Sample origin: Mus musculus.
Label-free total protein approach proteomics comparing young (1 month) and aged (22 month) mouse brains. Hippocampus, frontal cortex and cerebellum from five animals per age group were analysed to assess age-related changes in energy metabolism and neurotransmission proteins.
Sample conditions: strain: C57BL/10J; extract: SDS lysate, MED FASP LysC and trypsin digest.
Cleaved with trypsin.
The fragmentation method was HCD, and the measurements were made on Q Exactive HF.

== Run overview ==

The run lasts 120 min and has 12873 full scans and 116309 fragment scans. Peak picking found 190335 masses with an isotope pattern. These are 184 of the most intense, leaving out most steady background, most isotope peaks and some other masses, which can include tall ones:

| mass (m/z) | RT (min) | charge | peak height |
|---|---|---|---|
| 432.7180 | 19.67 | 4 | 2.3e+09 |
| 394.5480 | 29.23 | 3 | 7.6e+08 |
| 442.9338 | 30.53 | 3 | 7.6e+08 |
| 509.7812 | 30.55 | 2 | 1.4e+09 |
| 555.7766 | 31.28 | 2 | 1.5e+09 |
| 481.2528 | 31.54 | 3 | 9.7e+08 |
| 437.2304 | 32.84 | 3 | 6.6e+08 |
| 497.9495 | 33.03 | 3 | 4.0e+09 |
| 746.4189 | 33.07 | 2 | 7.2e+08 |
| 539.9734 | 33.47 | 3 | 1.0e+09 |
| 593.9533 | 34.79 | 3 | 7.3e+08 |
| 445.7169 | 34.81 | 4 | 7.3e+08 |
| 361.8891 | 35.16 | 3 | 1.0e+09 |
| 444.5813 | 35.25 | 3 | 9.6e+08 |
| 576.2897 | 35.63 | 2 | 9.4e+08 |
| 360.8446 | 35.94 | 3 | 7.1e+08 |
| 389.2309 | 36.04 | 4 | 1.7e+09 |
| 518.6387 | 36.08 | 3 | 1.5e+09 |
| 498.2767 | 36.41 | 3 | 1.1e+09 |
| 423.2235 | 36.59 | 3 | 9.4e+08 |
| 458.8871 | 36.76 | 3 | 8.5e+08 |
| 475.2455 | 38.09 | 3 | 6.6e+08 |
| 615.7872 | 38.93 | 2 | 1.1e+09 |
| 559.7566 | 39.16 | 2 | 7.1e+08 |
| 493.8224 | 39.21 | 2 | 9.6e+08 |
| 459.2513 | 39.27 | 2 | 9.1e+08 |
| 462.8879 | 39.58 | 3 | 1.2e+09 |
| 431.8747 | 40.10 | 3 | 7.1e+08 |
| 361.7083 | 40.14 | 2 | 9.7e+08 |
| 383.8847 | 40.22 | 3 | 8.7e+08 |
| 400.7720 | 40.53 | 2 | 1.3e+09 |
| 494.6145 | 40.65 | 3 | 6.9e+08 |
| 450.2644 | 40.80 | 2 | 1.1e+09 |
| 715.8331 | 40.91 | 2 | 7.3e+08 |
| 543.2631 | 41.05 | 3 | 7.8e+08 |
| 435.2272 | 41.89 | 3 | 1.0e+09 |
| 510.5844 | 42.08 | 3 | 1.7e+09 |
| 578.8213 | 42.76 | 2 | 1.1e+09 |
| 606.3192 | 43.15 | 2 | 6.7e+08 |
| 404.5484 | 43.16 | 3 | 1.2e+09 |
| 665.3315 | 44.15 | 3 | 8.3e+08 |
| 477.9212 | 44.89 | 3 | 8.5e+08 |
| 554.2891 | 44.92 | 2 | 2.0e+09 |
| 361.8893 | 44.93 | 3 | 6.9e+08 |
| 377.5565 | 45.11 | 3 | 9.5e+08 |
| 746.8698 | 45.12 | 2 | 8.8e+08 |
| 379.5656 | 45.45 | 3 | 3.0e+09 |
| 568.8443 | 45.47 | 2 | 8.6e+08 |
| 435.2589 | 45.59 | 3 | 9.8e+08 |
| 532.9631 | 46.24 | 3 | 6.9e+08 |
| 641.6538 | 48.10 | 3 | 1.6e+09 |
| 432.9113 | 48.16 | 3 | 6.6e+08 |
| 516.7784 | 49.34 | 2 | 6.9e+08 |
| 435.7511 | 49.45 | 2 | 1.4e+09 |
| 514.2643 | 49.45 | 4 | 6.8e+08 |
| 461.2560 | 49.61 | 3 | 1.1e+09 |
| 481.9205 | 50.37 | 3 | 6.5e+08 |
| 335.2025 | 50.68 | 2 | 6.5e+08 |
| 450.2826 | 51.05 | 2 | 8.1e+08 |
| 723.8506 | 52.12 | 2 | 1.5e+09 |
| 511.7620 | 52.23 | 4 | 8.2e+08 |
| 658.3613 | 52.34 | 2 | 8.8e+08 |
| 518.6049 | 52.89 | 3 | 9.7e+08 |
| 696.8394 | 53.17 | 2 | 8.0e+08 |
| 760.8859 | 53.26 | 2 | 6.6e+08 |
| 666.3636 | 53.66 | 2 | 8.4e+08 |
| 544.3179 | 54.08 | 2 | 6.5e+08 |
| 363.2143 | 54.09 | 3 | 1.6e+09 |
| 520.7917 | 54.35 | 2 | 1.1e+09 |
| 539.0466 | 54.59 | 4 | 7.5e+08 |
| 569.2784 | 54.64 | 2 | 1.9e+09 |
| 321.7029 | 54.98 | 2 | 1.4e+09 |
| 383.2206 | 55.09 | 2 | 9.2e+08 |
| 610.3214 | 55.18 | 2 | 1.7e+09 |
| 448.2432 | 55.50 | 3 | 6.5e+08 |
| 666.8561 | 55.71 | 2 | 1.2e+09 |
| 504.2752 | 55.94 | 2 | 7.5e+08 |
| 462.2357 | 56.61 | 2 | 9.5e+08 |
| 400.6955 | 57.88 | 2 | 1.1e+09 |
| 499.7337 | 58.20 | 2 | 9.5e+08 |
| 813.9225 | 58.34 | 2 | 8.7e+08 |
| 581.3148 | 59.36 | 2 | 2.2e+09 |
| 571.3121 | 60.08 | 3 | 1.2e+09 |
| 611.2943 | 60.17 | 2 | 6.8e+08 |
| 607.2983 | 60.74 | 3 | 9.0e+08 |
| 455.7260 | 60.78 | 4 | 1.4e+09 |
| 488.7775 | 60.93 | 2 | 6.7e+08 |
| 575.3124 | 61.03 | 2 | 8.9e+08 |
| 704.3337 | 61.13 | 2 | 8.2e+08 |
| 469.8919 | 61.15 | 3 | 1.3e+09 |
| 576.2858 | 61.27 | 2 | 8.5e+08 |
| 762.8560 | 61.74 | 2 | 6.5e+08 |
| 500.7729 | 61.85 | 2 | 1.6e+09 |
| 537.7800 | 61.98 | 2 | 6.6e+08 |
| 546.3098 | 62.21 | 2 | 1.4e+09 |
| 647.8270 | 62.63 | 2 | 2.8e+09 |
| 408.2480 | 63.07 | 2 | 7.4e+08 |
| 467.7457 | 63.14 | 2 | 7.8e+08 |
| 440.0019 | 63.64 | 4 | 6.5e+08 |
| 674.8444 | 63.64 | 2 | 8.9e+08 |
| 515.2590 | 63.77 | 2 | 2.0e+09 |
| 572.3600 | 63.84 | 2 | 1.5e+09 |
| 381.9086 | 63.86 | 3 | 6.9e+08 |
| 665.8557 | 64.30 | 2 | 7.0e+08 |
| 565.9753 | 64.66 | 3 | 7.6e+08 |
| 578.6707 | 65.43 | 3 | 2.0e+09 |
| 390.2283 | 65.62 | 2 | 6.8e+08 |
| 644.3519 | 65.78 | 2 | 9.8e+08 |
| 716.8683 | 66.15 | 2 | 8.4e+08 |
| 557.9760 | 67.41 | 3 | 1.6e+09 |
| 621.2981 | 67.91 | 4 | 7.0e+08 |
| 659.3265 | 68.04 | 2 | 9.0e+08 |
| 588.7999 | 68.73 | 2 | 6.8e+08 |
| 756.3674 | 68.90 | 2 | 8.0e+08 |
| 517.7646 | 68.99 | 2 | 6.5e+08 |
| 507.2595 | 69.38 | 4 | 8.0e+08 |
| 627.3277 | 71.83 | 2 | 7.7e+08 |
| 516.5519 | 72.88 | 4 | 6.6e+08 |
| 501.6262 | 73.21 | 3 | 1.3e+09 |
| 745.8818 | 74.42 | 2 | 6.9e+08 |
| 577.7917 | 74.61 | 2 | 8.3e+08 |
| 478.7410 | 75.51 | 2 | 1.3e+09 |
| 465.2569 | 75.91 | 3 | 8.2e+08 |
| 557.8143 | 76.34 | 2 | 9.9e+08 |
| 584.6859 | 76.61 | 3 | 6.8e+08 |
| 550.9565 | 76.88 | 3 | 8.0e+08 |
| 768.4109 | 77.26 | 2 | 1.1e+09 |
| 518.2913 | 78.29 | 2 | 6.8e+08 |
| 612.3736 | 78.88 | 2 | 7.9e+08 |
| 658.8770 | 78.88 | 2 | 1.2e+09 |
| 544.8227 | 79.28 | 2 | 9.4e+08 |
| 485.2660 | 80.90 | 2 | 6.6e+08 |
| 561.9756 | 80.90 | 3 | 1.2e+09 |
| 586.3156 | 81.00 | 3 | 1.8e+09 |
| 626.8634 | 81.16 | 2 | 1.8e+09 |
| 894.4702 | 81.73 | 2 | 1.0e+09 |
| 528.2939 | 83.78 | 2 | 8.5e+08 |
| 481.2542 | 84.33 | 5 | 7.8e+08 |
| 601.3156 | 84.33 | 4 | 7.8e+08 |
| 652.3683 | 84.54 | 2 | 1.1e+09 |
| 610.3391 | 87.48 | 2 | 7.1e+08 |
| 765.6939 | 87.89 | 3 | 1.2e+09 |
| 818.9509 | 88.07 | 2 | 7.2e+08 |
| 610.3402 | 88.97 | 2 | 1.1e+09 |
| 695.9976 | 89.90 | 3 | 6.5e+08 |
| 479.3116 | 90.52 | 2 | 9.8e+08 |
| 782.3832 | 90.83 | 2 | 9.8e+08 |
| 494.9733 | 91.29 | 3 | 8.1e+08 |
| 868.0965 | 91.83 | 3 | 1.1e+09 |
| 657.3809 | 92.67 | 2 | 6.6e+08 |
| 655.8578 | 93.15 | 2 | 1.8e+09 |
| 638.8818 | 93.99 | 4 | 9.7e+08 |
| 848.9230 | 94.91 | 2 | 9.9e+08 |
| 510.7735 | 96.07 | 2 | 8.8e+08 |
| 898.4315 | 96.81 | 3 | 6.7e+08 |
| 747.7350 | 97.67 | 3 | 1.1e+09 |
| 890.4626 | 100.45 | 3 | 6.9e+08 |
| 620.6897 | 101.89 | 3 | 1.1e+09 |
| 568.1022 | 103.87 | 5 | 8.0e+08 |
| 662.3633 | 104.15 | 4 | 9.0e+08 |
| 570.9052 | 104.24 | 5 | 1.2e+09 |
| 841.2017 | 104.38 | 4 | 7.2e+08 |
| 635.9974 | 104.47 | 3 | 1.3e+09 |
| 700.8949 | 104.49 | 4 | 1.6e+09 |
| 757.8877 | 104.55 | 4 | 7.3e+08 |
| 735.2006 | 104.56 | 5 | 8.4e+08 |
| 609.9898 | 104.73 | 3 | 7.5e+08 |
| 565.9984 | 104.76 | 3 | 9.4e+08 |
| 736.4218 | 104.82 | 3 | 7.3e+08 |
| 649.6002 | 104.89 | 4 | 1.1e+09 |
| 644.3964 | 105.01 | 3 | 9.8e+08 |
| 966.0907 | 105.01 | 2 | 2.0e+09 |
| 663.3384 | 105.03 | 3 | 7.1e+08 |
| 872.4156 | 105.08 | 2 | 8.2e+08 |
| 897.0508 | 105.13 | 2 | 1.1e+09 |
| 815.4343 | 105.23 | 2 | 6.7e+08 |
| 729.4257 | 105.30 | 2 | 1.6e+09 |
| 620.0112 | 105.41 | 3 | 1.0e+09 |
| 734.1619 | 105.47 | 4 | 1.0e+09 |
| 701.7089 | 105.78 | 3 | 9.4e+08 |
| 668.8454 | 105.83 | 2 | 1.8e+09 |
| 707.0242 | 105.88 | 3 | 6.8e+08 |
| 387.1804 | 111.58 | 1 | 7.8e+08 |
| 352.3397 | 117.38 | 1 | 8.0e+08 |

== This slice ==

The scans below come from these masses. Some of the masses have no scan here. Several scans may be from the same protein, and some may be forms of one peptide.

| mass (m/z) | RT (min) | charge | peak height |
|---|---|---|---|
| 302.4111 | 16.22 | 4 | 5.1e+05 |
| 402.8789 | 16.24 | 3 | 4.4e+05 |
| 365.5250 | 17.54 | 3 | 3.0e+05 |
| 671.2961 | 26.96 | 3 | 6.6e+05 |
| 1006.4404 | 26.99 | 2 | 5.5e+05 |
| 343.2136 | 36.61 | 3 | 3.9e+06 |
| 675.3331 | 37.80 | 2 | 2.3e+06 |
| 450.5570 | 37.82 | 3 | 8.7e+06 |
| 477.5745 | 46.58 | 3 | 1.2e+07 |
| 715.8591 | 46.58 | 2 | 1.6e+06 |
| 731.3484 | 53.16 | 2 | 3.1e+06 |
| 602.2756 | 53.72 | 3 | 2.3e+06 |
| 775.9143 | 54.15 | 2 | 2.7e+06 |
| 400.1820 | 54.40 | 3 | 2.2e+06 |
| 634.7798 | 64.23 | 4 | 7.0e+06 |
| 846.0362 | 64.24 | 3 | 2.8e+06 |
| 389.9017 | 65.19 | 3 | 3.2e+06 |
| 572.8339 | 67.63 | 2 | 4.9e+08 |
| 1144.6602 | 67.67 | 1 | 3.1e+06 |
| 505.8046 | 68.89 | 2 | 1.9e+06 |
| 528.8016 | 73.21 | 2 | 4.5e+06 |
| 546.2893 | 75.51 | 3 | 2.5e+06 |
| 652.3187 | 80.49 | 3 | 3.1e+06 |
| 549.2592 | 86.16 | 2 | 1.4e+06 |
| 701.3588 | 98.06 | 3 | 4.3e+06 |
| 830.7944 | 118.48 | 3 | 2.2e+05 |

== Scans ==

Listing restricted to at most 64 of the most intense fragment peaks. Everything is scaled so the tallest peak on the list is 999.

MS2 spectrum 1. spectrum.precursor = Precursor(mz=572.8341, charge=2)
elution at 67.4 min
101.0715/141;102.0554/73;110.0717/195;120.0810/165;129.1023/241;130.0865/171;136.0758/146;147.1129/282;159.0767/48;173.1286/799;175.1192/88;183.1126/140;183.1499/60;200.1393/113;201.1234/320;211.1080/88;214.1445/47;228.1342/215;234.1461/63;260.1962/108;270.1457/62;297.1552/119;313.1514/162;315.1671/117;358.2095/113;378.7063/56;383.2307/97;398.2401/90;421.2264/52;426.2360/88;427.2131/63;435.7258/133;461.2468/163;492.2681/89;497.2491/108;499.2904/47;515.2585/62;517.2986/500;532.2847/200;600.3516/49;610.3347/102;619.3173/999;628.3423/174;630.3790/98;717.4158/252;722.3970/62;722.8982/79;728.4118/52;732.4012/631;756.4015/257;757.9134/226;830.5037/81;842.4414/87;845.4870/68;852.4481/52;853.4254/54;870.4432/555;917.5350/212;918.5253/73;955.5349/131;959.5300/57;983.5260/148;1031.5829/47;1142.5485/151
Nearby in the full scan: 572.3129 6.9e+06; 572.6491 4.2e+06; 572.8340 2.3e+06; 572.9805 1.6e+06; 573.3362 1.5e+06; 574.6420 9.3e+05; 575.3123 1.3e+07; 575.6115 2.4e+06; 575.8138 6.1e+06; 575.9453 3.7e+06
Match: LNSLSIPSVSK [0.99]
From: Guided entry of tail-anchored proteins factor CAMLG (Camlg, P49070)
Fragment assignments:
129.1023,y1-H2O
130.0865,y1-NH3
147.1129,y1
200.1393,a2
211.1080,b2-NH3
228.1342,b2
234.1461,y2
297.1552,b3-H2O
315.1671,b3
499.2904,y5-H2O
517.2986,y5
630.3790,y6
717.4158,y7
830.5037,y8
917.5350,y9
1031.5829,y10

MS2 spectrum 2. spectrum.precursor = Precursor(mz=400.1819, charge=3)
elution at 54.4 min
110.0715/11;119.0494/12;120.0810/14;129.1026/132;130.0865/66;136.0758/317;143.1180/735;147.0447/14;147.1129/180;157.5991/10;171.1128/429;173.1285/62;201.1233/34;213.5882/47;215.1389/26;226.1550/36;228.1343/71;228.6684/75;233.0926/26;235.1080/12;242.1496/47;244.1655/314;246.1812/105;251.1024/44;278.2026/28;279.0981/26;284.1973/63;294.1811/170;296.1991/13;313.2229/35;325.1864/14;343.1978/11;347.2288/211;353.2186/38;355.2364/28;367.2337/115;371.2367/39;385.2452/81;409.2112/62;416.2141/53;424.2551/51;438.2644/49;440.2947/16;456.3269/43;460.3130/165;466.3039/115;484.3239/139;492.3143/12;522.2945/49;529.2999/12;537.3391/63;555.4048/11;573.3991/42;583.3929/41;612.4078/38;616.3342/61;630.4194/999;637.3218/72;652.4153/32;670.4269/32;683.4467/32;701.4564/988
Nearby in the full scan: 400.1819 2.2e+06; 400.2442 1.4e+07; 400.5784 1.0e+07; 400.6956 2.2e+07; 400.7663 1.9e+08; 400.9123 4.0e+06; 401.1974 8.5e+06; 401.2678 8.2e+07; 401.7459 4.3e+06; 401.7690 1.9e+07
Match: no peptide assigned

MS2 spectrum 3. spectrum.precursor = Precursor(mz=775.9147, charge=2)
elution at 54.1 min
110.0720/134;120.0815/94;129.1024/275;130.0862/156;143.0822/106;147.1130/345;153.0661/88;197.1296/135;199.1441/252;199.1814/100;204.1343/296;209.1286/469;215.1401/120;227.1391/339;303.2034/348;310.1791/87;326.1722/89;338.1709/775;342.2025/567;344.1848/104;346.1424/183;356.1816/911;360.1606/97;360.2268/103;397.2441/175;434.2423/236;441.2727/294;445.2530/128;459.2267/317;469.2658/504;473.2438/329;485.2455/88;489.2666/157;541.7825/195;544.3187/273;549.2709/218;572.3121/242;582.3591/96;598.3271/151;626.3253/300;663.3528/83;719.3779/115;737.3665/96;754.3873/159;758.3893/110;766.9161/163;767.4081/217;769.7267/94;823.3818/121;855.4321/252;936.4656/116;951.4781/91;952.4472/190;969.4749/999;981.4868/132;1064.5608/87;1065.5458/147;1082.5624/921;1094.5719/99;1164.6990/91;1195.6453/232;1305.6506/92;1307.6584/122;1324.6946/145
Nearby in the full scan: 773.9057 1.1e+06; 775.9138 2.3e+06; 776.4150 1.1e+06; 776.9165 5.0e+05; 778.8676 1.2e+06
Match: unidentified

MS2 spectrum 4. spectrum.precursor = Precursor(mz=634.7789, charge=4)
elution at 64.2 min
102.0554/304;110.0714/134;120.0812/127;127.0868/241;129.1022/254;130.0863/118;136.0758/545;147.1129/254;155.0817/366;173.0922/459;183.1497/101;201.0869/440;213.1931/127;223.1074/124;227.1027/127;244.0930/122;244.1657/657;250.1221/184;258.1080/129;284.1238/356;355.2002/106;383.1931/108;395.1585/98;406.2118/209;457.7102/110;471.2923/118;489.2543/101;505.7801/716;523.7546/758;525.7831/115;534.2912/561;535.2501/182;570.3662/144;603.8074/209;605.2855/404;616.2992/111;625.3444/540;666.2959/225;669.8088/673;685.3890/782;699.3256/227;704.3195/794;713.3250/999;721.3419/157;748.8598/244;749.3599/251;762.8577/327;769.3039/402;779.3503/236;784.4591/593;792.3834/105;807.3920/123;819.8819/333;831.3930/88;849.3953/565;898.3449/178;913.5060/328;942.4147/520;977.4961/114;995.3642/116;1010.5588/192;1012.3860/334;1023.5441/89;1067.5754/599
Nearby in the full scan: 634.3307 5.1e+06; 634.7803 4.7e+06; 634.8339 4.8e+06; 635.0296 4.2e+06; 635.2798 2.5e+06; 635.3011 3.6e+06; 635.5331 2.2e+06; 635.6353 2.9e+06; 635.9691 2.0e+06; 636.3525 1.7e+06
Match: RPEGRTYADYESVNECMEGVCK [0.99]
From: Enhancer of rudimentary homolog (Erh, P84089)
Fragment assignments:
102.0554,imm E
129.1022,y1-H2O
130.0863,y1-NH3
136.0758,imm Y
147.1129,y1
250.1221,y2
284.1238,PEG internal
406.2118,y4
523.7546,b9^2+
535.2501,y5
605.2855,b10^2+
666.2959,y6
669.8088,b11^2+
704.3195,b12-H2O^2+
713.3250,b12^2+
762.8577,b13^2+
769.3039,y7
819.8819,b14^2+
898.3449,y8
995.3642,y9-NH3
1012.3860,y9
Likely interfering peptide: AEGPEVDVNLPK [z=2] - b2 201.0869, y2 244.1657, b3 258.1080, y4 471.2923, y6 685.3890, y7 784.4591, y9 1010.5588, y10 1067.5754

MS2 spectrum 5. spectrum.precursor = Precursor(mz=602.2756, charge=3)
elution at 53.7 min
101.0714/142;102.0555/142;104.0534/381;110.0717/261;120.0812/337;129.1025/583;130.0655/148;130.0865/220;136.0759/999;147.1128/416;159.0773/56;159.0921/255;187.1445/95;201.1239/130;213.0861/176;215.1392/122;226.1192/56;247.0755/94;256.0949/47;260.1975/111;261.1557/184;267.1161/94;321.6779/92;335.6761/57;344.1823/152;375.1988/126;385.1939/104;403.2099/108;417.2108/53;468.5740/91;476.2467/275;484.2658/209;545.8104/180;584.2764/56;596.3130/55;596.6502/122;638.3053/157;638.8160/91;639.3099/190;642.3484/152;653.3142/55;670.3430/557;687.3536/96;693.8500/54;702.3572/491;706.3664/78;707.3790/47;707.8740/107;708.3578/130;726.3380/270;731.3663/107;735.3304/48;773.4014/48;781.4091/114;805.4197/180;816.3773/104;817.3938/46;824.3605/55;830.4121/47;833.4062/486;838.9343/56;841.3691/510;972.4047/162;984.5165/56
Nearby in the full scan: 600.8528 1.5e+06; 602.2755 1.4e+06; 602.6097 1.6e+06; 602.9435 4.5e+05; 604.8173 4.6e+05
Match: NNRVWYMDSYTNNK [0.99]
From: Noelin-3 (Olfm3, P63056)
Fragment assignments:
104.0534,imm M
129.1025,y1-H2O
130.0865,y1-NH3
136.0759,imm Y
147.1128,y1
159.0921,imm W
247.0755,MD internal
261.1557,y2
335.6761,b5^2+
375.1988,y3
385.1939,b3
417.2108,b6^2+
476.2467,y4
484.2658,b4
639.3099,y5
642.3484,a5
653.3142,b5-NH3
670.3430,b5
726.3380,y6
816.3773,b6-NH3
833.4062,b6
841.3691,y7
972.4047,y8

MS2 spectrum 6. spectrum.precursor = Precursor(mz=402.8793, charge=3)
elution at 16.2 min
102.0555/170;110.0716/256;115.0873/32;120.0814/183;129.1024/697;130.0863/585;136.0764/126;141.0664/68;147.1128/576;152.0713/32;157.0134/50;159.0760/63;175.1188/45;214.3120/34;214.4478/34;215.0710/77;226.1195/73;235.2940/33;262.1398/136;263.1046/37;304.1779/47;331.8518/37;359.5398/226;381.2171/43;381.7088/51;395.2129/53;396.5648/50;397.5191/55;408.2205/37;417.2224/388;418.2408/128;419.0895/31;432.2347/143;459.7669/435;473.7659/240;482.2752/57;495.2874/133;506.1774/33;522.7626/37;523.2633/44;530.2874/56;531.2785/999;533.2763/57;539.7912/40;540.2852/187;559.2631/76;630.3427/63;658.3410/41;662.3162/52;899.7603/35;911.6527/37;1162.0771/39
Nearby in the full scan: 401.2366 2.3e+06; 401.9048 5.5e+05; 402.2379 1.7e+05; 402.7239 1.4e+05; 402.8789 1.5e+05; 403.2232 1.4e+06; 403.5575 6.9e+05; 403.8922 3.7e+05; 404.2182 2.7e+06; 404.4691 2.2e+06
Match: FRQIEDDRK [0.95]
From: Noelin-3 (Olfm3, P63056)
Fragment assignments:
102.0555,imm E
120.0814,imm F
129.1024,y1-H2O
130.0863,y1-NH3
147.1128,y1
304.1779,b2
418.2408,y3
432.2347,b3
530.2874,y8^2+
533.2763,y4
662.3162,y5

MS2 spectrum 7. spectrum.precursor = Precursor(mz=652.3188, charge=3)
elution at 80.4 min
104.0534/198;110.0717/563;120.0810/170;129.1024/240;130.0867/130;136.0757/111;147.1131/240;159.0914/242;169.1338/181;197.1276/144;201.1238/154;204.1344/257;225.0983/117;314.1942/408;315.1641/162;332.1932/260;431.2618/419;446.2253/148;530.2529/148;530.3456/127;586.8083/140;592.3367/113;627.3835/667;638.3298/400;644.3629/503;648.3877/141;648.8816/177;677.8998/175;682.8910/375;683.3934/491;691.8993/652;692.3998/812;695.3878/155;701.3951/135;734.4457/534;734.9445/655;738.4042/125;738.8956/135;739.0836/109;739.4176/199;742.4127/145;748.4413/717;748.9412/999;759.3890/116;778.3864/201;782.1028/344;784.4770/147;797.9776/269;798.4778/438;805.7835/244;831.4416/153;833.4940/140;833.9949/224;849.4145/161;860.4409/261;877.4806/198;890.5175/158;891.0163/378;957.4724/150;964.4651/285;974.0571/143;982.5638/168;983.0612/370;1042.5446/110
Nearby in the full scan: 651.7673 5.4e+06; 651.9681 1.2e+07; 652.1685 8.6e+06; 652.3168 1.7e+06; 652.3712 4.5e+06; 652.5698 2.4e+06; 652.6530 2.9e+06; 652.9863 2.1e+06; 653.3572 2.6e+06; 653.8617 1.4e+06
Match: TSGTRFGAWMTDPLASEK [0.90]
From: Noelin-3 (Olfm3, P63056)
Fragment assignments:
104.0534,imm M
120.0810,imm F
129.1024,y1-H2O
130.0867,y1-NH3
147.1131,y1
159.0914,imm W
644.3629,y6
759.3890,y7
778.3864,b8
860.4409,y8
964.4651,b9
Likely interfering peptide: INRVTNRNITLSLVANPSHLEAVDPVVQGK [z=5] - y2 204.1344, y3 332.1932, y4 431.2618, y6 627.3835, y7 742.4127

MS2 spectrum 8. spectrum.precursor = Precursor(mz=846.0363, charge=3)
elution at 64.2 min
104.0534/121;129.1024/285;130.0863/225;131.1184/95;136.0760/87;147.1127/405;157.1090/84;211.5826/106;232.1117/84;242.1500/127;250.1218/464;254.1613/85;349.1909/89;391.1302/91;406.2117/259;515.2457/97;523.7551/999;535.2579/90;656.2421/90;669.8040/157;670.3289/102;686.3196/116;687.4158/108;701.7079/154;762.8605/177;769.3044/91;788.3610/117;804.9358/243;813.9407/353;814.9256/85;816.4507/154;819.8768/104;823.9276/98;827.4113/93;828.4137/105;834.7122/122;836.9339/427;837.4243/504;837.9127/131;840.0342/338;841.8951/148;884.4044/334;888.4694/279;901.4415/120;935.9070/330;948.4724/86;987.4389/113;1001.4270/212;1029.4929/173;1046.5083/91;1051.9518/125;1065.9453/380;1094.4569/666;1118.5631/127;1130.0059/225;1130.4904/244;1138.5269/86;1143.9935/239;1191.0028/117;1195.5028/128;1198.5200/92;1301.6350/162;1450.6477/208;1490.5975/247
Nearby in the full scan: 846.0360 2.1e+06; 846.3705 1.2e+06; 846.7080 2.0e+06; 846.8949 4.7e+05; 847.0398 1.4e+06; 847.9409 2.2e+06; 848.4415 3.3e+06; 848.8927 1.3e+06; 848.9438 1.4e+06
Same neutral mass as scan 4, in a different charge state and at about the same time. The peaks in common include that scan's b11^2+, b13^2+, b14^2+, y1, y2, y4, y5 and y7.
Match: RPEGRTYADYESVNECMEGVCK [0.99]
From: Enhancer of rudimentary homolog (Erh, P84089)
Fragment assignments:
104.0534,imm M
129.1024,y1-H2O
130.0863,y1-NH3
136.0760,imm Y
147.1127,y1
232.1117,y2-H2O
250.1218,y2
254.1613,b2
349.1909,y3
406.2117,y4
515.2457,b9-NH3^2+
523.7551,b9^2+
535.2579,y5
669.8040,b11^2+
762.8605,b13^2+
769.3044,y7
819.8768,b14^2+
840.0342,precursor-H2O^3+
884.4044,b15^2+
935.9070,b16^2+
1001.4270,b17^2+
1046.5083,b9
1065.9453,b18^2+
1094.4569,b19^2+
1143.9935,b20^2+
1195.5028,b21^2+
1490.5975,y13

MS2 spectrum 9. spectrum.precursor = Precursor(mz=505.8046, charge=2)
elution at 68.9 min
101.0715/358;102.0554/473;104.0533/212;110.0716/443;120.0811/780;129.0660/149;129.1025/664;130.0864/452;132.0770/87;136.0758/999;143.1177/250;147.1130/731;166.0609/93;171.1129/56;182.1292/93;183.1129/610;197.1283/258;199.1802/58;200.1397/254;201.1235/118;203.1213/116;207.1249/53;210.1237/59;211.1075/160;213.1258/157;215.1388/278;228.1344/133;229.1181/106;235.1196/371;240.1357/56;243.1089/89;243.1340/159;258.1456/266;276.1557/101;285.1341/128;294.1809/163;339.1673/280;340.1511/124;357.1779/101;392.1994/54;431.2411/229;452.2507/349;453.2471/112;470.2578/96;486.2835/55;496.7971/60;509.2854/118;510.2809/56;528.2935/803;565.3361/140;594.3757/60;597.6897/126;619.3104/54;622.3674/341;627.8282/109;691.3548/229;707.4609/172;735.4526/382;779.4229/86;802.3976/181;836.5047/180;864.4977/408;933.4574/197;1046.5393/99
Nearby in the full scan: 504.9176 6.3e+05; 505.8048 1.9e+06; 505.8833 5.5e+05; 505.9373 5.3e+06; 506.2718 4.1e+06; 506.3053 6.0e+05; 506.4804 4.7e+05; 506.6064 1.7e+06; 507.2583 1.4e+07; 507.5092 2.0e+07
Match: (pyro)-QLRQLLEK [0.65]
From: Noelin-3 (Olfm3, P63056) (or a close relative), if the peptide is right
Fragment assignments:
101.0715,imm Q
102.0554,imm E
129.1025,y1-H2O
130.0864,y1-NH3
147.1130,y1
197.1283,a2
258.1456,y2-H2O
276.1557,y2
496.7971,precursor-H2O^2+
509.2854,b4
594.3757,a5
622.3674,b5
707.4609,a6
735.4526,b6
836.5047,a7
864.4977,b7
Likely interfering peptide: QVEILNQYPHFK [z=3] - b2 228.1344, y2 294.1809, b3 357.1779, y3 431.2411, y4 528.2935, y5 691.3548, y7 933.4574, y8 1046.5393

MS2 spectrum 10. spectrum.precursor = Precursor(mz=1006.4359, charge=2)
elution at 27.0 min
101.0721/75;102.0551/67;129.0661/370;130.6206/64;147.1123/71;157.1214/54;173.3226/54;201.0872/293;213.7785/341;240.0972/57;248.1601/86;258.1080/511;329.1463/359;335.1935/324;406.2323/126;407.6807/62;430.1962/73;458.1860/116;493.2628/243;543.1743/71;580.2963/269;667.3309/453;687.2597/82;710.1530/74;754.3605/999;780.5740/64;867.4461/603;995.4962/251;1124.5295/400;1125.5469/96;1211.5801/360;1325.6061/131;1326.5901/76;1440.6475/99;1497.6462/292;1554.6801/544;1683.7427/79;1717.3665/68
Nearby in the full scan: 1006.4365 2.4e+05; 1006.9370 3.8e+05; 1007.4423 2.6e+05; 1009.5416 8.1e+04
Match: GAEAEGGDNSEQLSSSSASTK [0.99]
From: IQ motif and SEC7 domain-containing protein 3 (Iqsec3, Q3TES0)
Fragment assignments:
101.0721,a2
102.0551,imm E
129.0661,b2
147.1123,y1
201.0872,AE internal
240.0972,b3-H2O
248.1601,y2
258.1080,b3
329.1463,b4
335.1935,y3
406.2323,y4
430.1962,a5
458.1860,b5
493.2628,y5
580.2963,y6
667.3309,y7
687.2597,b8
754.3605,y8
867.4461,y9
995.4962,y10
1124.5295,y11
1211.5801,y12
1325.6061,y13
1440.6475,y14
1497.6462,y15
1554.6801,y16
1683.7427,y17

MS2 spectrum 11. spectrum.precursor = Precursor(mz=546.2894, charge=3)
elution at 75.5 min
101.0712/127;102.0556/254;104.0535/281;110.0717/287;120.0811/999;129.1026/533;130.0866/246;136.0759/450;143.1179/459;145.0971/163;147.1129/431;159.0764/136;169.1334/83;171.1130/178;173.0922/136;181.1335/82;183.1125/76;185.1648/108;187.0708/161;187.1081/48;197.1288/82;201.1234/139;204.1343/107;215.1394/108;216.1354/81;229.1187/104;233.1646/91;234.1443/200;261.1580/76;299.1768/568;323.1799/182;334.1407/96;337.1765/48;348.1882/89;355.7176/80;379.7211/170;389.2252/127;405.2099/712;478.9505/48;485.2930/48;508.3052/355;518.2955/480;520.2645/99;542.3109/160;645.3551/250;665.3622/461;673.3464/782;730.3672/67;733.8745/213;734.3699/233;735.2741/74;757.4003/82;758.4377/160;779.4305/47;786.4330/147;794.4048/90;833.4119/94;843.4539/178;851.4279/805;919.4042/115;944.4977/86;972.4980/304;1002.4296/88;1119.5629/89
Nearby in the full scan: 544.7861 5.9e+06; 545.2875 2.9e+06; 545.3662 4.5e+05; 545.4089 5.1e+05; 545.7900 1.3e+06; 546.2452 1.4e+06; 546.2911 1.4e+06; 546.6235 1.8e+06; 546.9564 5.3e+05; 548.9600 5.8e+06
Match: GLSRQMIGEFLGNSK [0.99]
From: IQ motif and SEC7 domain-containing protein 3 (Iqsec3, Q3TES0)
Fragment assignments:
101.0712,imm Q
102.0556,imm E
104.0535,imm M
120.0811,imm F
129.1026,y1-H2O
130.0866,y1-NH3
143.1179,a2
147.1129,y1
159.0764,GE-CO internal
171.1130,b2
183.1125,LS-H2O internal
187.0708,GE internal
201.1234,LS internal
216.1354,y2-H2O
233.1646,FL-CO internal
234.1443,y2
261.1580,FL internal
334.1407,GEF internal
337.1765,b6^2+
348.1882,y3
405.2099,y4
518.2955,y5
542.3109,b5
645.3551,a6
665.3622,y6
673.3464,b6
733.8745,y13^2+
734.3699,y13^2+ M+1
758.4377,a7
786.4330,b7
794.4048,y7
833.4119,y8-H2O
843.4539,b8
851.4279,y8
944.4977,a9
972.4980,b9
1119.5629,b10

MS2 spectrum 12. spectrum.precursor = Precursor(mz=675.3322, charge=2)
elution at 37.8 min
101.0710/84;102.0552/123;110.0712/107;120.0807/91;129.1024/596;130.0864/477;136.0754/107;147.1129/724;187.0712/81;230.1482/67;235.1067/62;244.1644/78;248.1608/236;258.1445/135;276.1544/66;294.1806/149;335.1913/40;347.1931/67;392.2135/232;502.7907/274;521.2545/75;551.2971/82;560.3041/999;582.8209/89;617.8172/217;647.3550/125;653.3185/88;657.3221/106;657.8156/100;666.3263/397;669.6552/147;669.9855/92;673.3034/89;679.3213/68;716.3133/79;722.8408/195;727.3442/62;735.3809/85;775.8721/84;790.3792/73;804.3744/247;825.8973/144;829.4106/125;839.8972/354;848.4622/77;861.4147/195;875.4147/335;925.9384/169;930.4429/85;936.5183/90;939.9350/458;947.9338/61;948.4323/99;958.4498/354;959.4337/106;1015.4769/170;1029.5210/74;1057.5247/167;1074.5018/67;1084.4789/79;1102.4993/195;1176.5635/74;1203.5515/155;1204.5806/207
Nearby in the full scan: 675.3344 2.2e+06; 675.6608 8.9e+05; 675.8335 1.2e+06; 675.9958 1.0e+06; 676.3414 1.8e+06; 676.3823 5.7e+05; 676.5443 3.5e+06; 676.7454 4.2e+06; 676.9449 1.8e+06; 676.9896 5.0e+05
Match: DDDRITLEGSTK [0.99]
From: Sodium channel regulatory subunit beta-4 (Scn4b, Q7M729)
Fragment assignments:
102.0552,imm E
129.1024,y1-H2O
130.0864,y1-NH3
147.1129,y1
187.0712,EG internal
230.1482,y2-H2O
248.1608,y2
335.1913,y3
392.2135,y4
502.7907,y9^2+
521.2545,y5
551.2971,y10-H2O^2+
560.3041,y10^2+
617.8172,y11^2+
666.3263,precursor-H2O^2+
716.3133,b6
735.3809,y7
829.4106,b7
848.4622,y8
958.4498,b8
1015.4769,b9
1074.5018,a10
1084.4789,b10-H2O
1102.4993,b10
1203.5515,b11

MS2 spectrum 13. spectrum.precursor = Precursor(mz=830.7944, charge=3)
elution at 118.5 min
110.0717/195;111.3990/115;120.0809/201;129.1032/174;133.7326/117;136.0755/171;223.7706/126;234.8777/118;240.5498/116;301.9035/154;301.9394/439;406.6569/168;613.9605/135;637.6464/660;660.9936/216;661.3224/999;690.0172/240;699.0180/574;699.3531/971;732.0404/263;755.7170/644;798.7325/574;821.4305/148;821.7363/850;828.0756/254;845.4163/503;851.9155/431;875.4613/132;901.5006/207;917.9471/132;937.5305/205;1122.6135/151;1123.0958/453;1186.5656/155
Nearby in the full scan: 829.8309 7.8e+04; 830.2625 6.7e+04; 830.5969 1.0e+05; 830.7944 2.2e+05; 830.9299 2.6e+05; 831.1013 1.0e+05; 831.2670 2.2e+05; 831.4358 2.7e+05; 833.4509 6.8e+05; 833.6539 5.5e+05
Match: no peptide assigned

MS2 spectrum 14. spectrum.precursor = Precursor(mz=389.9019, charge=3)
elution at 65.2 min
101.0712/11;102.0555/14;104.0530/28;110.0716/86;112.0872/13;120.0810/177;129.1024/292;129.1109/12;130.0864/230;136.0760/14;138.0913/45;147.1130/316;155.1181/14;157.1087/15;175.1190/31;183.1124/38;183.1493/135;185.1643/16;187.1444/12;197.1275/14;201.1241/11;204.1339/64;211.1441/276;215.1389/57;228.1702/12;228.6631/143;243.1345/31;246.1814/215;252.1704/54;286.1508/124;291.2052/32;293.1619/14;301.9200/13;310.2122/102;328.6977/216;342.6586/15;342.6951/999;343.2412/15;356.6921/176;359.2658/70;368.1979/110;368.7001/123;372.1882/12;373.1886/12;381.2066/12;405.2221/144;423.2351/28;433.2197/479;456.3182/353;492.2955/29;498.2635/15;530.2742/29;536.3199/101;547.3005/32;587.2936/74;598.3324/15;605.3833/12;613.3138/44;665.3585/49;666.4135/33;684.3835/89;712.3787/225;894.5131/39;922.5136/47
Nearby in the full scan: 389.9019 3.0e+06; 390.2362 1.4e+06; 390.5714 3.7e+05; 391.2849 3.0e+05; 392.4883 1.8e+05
Match: unassigned

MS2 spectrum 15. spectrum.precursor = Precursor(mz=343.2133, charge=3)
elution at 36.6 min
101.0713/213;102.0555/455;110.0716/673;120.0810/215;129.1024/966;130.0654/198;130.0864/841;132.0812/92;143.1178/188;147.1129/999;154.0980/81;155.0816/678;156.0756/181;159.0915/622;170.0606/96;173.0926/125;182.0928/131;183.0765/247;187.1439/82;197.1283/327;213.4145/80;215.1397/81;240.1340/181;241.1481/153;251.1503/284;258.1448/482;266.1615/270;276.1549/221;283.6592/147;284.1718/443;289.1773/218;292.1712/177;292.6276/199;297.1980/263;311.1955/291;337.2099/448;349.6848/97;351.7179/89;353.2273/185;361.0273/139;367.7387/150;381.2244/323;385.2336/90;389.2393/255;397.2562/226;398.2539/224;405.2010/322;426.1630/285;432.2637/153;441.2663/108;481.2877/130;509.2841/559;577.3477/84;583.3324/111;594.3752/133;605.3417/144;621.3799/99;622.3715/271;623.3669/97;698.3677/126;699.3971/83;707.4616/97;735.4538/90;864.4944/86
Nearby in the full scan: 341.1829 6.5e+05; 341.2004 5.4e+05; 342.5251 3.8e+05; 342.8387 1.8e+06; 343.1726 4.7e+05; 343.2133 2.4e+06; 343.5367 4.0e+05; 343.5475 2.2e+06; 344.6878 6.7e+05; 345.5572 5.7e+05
Match: QLRQLLEK [0.80]
From: Noelin-3 (Olfm3, P63056) (or a close relative), if the peptide is right
Fragment assignments:
101.0713,a1
102.0555,imm E
129.1024,y1-H2O
130.0864,y1-NH3
147.1129,y1
258.1448,y2-H2O
276.1549,y2
311.1955,b5-H2O^2+
337.2099,precursor-H2O^3+
367.7387,b6-H2O^2+
381.2244,b3-NH3
385.2336,y6-NH3^2+
389.2393,y3
398.2539,b3
432.2637,b7-H2O^2+
441.2663,b7^2+
509.2841,b4-NH3
621.3799,b5-H2O
622.3715,b5-NH3
735.4538,b6-NH3
864.4944,b7-NH3

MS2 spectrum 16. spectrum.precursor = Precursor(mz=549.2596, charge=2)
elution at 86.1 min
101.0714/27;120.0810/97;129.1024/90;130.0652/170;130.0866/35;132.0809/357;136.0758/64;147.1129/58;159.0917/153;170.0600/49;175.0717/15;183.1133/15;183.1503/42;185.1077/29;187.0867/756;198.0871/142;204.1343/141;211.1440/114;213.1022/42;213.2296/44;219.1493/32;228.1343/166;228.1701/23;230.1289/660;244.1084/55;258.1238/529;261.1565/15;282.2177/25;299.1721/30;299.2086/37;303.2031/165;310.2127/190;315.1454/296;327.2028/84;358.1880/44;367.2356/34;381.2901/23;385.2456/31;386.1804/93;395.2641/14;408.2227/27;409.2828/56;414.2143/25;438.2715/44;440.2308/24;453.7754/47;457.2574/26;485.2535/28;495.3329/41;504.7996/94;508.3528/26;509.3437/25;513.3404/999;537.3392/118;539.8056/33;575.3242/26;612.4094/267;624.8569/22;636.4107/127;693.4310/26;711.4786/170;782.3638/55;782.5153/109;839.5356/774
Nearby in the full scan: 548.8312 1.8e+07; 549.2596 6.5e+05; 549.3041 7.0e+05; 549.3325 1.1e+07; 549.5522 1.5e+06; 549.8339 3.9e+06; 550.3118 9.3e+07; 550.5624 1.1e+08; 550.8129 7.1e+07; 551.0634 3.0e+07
Match: DSLGWMFNK [0.90]
From: Testican-1 (Spock1, Q62288)
Fragment assignments:
120.0810,imm F
129.1024,y1-H2O
130.0866,y1-NH3
147.1129,y1
159.0917,imm W
175.0717,a2
261.1565,y2
408.2227,y3
782.3638,y6
Likely interfering peptide: AWGAVVPLVGK [z=2] - y2 204.1343, b2 258.1238, y3 303.2031, b3 315.1454, b4 386.1804, b5 485.2535, y5 513.3404, y6 612.4094, y7 711.4786, y8 782.5153, y9 839.5356

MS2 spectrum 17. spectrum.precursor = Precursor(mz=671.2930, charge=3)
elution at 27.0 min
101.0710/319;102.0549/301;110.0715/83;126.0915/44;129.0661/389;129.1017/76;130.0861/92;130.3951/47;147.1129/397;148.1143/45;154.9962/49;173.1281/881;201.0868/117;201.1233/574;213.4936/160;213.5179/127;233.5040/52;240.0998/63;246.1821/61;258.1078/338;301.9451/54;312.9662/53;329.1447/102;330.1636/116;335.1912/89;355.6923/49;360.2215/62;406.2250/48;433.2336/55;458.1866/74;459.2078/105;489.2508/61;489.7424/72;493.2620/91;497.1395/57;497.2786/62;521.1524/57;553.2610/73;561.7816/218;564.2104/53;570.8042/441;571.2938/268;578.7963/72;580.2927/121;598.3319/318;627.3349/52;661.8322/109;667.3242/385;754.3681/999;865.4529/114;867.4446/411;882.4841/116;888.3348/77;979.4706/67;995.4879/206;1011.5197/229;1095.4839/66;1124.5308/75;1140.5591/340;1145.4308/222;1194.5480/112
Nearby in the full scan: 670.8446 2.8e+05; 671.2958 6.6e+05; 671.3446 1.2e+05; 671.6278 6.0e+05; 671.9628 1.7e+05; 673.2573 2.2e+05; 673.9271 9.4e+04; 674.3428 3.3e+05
Same neutral mass as scan 10, in a different charge state and at about the same time. Recurring here: scan 10's y4, y5, y6, y7, y8, y9, y10 and y11.
Match: GAEAEGGDNSEQLSSSSASTK [0.99]
From: IQ motif and SEC7 domain-containing protein 3 (Iqsec3, Q3TES0)
Fragment assignments:
101.0710,a2
102.0549,imm E
129.0661,b2
129.1017,y1-H2O
130.0861,y1-NH3
147.1129,y1
148.1143,y1 M+1
201.0868,AE internal
240.0998,b3-H2O
258.1078,b3
329.1447,b4
335.1912,y3
406.2250,y4
458.1866,b5
489.2508,y10-H2O^2+
489.7424,y10-NH3^2+
493.2620,y5
580.2927,y6
667.3242,y7
754.3681,y8
867.4446,y9
888.3348,b10
995.4879,y10
1124.5308,y11
1145.4308,b12
1194.5480,y12-NH3
Likely interfering peptide: SLEEQGVTHNVK [z=2] - b2 201.1233, y2 246.1821, b3 330.1636, y3 360.2215, b4 459.2078, y4 497.2786, y5 598.3319, y9 1011.5197, y10 1140.5591

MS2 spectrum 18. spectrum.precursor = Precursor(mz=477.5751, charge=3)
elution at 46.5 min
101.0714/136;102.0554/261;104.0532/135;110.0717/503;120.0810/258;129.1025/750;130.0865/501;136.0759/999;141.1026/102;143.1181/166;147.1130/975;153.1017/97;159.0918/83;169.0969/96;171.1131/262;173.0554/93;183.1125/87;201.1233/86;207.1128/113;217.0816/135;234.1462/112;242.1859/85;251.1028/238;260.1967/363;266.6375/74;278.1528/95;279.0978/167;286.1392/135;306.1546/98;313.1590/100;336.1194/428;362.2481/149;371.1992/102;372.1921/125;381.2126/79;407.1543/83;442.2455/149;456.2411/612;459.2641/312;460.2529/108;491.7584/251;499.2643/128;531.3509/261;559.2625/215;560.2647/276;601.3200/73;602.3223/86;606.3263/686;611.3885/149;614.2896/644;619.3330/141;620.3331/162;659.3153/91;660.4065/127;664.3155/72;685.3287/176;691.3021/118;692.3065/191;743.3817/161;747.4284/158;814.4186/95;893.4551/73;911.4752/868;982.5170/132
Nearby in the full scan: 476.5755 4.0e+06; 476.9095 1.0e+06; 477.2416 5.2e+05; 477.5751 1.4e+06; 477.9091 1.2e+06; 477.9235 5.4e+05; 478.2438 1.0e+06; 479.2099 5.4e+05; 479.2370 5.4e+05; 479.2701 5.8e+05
Match: LGDYAPAHPQFSK [0.99]
From: Erythrocyte membrane protein band 4.1 like 3 (Epb41l3, A0A5F8MPE1)
Fragment assignments:
101.0714,imm Q
110.0717,imm H
120.0810,imm F
129.1025,y1-H2O
130.0865,y1-NH3
136.0759,imm Y
141.1026,AP-CO internal
143.1181,a2
147.1130,y1
153.1017,b2-H2O
169.0969,AP internal
171.1131,b2
173.0554,GD internal
234.1462,y2
251.1028,DY-CO internal
279.0978,DY internal
286.1392,b3
306.1546,PAH internal
336.1194,GDY internal
372.1921,y6^2+
381.2126,y3
407.1543,GDYA internal
456.2411,y8^2+
491.7584,y9^2+
606.3263,y5
659.3153,y12^2+
743.3817,y6
814.4186,y7
893.4551,y8-H2O
911.4752,y8
982.5170,y9
Likely interfering peptide: RDVAGDASESALLK [z=3] - y2 260.1967, b5 499.2643, y5 531.3509, b6 614.2896, b7 685.3287, y7 747.4284

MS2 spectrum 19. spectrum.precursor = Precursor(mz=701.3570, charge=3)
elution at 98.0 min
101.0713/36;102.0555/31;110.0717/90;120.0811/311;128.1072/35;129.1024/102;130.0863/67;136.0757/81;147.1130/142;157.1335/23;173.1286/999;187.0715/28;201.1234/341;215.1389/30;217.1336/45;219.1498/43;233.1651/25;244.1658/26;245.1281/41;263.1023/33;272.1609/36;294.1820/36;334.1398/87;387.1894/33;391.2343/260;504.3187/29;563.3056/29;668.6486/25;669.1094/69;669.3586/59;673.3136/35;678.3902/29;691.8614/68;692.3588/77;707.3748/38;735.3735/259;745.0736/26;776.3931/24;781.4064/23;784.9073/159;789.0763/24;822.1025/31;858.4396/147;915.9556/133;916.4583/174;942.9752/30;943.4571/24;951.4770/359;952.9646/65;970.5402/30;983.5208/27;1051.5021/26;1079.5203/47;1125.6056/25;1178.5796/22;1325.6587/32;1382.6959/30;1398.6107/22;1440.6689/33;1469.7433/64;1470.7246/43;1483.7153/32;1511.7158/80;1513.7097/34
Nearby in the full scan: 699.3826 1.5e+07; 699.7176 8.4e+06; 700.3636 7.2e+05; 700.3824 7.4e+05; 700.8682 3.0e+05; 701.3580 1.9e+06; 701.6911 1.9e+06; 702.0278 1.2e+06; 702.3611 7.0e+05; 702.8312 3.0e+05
Match: SIADFVSGAESRTYNLPFK [0.99]
From: Noelin-3 (Olfm3, P63056)
Fragment assignments:
102.0555,imm E
120.0811,imm F
129.1024,y1-H2O
130.0863,y1-NH3
136.0757,imm Y
147.1130,y1
173.1286,a2
187.0715,AD internal
201.1234,b2
217.1336,PF-CO internal
244.1658,a3
245.1281,PF internal
263.1023,DF internal
272.1609,b3
294.1820,y2
334.1398,ADF internal
387.1894,b4
391.2343,y3
504.3187,y4
563.3056,y9^2+
691.8614,y12^2+
692.3588,y12^2+ M+1
735.3735,y13^2+
776.3931,y14-NH3^2+
784.9073,y14^2+
858.4396,y15^2+
915.9556,y16^2+
916.4583,y16^2+ M+1
951.4770,y17^2+
1125.6056,y9
1382.6959,y12
1469.7433,y13

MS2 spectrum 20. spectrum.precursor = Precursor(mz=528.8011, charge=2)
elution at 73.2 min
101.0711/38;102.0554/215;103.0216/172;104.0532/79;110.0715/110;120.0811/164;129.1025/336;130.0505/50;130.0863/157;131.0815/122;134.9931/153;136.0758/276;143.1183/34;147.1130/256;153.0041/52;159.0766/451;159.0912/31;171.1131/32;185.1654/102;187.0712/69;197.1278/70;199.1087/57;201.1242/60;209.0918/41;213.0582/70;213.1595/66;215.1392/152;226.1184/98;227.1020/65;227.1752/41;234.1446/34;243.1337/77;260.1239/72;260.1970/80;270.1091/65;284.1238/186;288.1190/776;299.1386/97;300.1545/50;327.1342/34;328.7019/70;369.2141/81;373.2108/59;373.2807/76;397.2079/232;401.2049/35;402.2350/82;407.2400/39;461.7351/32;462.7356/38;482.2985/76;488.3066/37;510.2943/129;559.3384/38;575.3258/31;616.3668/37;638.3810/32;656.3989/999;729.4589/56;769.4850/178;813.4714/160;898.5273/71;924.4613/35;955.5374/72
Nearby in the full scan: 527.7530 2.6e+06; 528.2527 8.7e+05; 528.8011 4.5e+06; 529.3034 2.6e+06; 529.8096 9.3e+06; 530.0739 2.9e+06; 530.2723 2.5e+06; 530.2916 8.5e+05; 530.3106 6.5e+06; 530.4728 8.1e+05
Match: TGEIPADLLK [0.99]
From: Erythrocyte membrane protein band 4.1 like 3 (Epb41l3, A0A5F8MPE1)
Fragment assignments:
102.0554,imm E
129.1025,y1-H2O
130.0863,y1-NH3
131.0815,a2
147.1130,y1
159.0766,b2
187.0712,GE internal
215.1392,EI-CO internal
227.1752,LL internal
243.1337,EI internal
260.1239,a3
260.1970,y2
270.1091,b3-H2O
284.1238,PAD internal
288.1190,b3
300.1545,GEI internal
328.7019,y6^2+
373.2108,a4
373.2807,y3
397.2079,GEIP internal
401.2049,b4
488.3066,y4
510.2943,PADLL internal
559.3384,y5
638.3810,y6-H2O
656.3989,y6
769.4850,y7
898.5273,y8
955.5374,y9

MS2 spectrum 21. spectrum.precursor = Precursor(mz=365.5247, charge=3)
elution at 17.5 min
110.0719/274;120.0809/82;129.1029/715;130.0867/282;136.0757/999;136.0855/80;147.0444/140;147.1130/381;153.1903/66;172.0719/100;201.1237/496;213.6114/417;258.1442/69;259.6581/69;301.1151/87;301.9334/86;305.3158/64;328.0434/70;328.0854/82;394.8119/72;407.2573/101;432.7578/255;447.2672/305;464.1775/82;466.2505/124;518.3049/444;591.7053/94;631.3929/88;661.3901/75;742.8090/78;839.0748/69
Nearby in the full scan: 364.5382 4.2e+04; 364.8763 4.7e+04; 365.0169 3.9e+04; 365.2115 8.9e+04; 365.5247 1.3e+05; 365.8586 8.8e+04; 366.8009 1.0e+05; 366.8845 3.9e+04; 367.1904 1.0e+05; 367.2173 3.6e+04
Match: YGNELAGSRK [0.99]
From: Testican-1 (Spock1, Q62288)
Fragment assignments:
129.1029,y1-H2O
130.0867,y1-NH3
136.0757,imm Y
147.1130,y1
172.0719,GN internal
259.6581,y5^2+
301.1151,GNE internal
447.2672,y4
464.1775,b4
466.2505,y9^2+
518.3049,y5
631.3929,y6

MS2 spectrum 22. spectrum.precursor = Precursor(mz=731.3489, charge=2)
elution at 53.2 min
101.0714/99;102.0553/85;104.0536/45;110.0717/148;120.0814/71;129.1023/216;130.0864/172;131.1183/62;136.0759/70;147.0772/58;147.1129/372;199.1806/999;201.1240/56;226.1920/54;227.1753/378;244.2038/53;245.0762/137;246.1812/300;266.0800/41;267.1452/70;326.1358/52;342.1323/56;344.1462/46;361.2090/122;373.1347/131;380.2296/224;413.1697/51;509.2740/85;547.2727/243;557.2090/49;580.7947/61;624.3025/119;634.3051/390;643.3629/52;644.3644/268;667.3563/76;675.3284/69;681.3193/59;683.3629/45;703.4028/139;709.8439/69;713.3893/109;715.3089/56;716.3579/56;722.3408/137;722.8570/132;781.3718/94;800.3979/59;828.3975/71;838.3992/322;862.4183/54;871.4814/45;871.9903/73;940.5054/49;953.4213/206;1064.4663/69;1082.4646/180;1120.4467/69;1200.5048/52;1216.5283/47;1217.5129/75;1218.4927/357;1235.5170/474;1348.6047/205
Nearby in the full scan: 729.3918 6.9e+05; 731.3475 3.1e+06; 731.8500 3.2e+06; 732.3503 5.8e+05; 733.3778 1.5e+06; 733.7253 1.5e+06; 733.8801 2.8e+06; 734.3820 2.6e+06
Match: no peptide assigned

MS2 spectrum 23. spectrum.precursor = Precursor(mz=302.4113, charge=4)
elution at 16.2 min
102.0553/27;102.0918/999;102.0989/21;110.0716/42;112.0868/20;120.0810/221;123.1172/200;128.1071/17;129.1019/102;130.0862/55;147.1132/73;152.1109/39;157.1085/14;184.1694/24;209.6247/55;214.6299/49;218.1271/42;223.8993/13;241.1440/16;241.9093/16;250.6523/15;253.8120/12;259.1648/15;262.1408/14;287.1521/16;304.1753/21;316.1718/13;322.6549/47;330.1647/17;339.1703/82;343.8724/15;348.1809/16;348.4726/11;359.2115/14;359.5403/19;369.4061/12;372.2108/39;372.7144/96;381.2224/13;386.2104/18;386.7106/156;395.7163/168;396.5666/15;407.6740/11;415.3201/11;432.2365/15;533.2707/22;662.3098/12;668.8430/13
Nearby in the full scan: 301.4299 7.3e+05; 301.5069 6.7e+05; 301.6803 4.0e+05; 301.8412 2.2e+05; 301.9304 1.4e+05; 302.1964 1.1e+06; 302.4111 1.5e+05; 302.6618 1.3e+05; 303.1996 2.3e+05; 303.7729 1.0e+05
The same neutral mass as scan 6, in a different charge state and at about the same time. Recurring here: that scan's b2, b3, y1, y4 and y5.
Match: FRQIEDDRK [0.99]
From: Noelin-3 (Olfm3, P63056)
Fragment assignments:
102.0553,imm E
112.0868,imm R-NH3
120.0810,imm F
129.1019,y1-H2O
130.0862,y1-NH3
147.1132,y1
152.1109,y2^2+
209.6247,y3^2+
287.1521,b2-NH3
304.1753,b2
322.6549,y5-H2O^2+
432.2365,b3
533.2707,y4
662.3098,y5

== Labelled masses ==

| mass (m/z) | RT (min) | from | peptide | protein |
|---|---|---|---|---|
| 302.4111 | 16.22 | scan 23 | FRQIEDDRK | Olfm3 |
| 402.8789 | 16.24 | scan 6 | FRQIEDDRK | Olfm3 |
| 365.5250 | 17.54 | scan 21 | YGNELAGSRK | Spock1 |
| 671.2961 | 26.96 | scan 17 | GAEAEGGDNSEQLSSSSASTK | Iqsec3 |
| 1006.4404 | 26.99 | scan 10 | GAEAEGGDNSEQLSSSSASTK | Iqsec3 |
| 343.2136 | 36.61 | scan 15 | QLRQLLEK (uncertain) | Olfm3 (or a close relative), if the peptide is right |
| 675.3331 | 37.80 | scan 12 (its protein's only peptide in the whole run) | DDDRITLEGSTK | Scn4b (rests on one peptide) |
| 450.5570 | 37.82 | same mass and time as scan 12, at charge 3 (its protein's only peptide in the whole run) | DDDRITLEGSTK | Scn4b (rests on one peptide) |
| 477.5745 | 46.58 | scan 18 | LGDYAPAHPQFSK | Epb41l3 |
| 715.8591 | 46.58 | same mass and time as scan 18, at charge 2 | LGDYAPAHPQFSK | Epb41l3 |
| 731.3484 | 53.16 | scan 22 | no label | - |
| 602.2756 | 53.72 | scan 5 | NNRVWYMDSYTNNK | Olfm3 |
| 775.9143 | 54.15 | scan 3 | no label | - |
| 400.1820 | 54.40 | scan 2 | no label | - |
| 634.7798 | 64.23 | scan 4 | RPEGRTYADYESVNECMEGVCK | Erh |
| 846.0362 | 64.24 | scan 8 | RPEGRTYADYESVNECMEGVCK | Erh |
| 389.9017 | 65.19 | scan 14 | no label | - |
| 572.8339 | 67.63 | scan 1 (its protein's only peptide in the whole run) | LNSLSIPSVSK | Camlg (rests on one peptide) |
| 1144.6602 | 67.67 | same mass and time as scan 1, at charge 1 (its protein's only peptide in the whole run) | LNSLSIPSVSK | Camlg (rests on one peptide) |
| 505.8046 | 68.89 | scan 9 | (pyro)-QLRQLLEK (uncertain) | Olfm3 (or a close relative), if the peptide is right |
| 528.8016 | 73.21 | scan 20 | TGEIPADLLK | Epb41l3 |
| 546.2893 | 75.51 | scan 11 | GLSRQMIGEFLGNSK | Iqsec3 |
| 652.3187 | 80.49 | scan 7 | TSGTRFGAWMTDPLASEK | Olfm3 |
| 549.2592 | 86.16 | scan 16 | DSLGWMFNK | Spock1 |
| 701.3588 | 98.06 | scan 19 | SIADFVSGAESRTYNLPFK | Olfm3 |
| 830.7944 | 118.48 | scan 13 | no label | - |

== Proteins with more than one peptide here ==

- Scans 5, 6, 7, 19 and 23: 4 peptides of Noelin-3 (Olfm3, P63056). These scans cover residues 128-136, 233-264 and 271-289 of its 478 residues. Scans 9 and 15 may belong here too.
- Scans 10, 11 and 17: 2 peptides of IQ motif and SEC7 domain-containing protein 3 (Iqsec3, Q3TES0). These scans cover residues 589-609 and 699-713 of its 1195 residues.
- Scans 16 and 21: 2 peptides of Testican-1 (Spock1, Q62288). These scans cover residues 250-258 and 364-373 of its 442 residues.
- Scans 18 and 20: 2 peptides of Erythrocyte membrane protein band 4.1 like 3 (Epb41l3, A0A5F8MPE1). These scans cover residues 540-549 and 683-695 of its 1052 residues.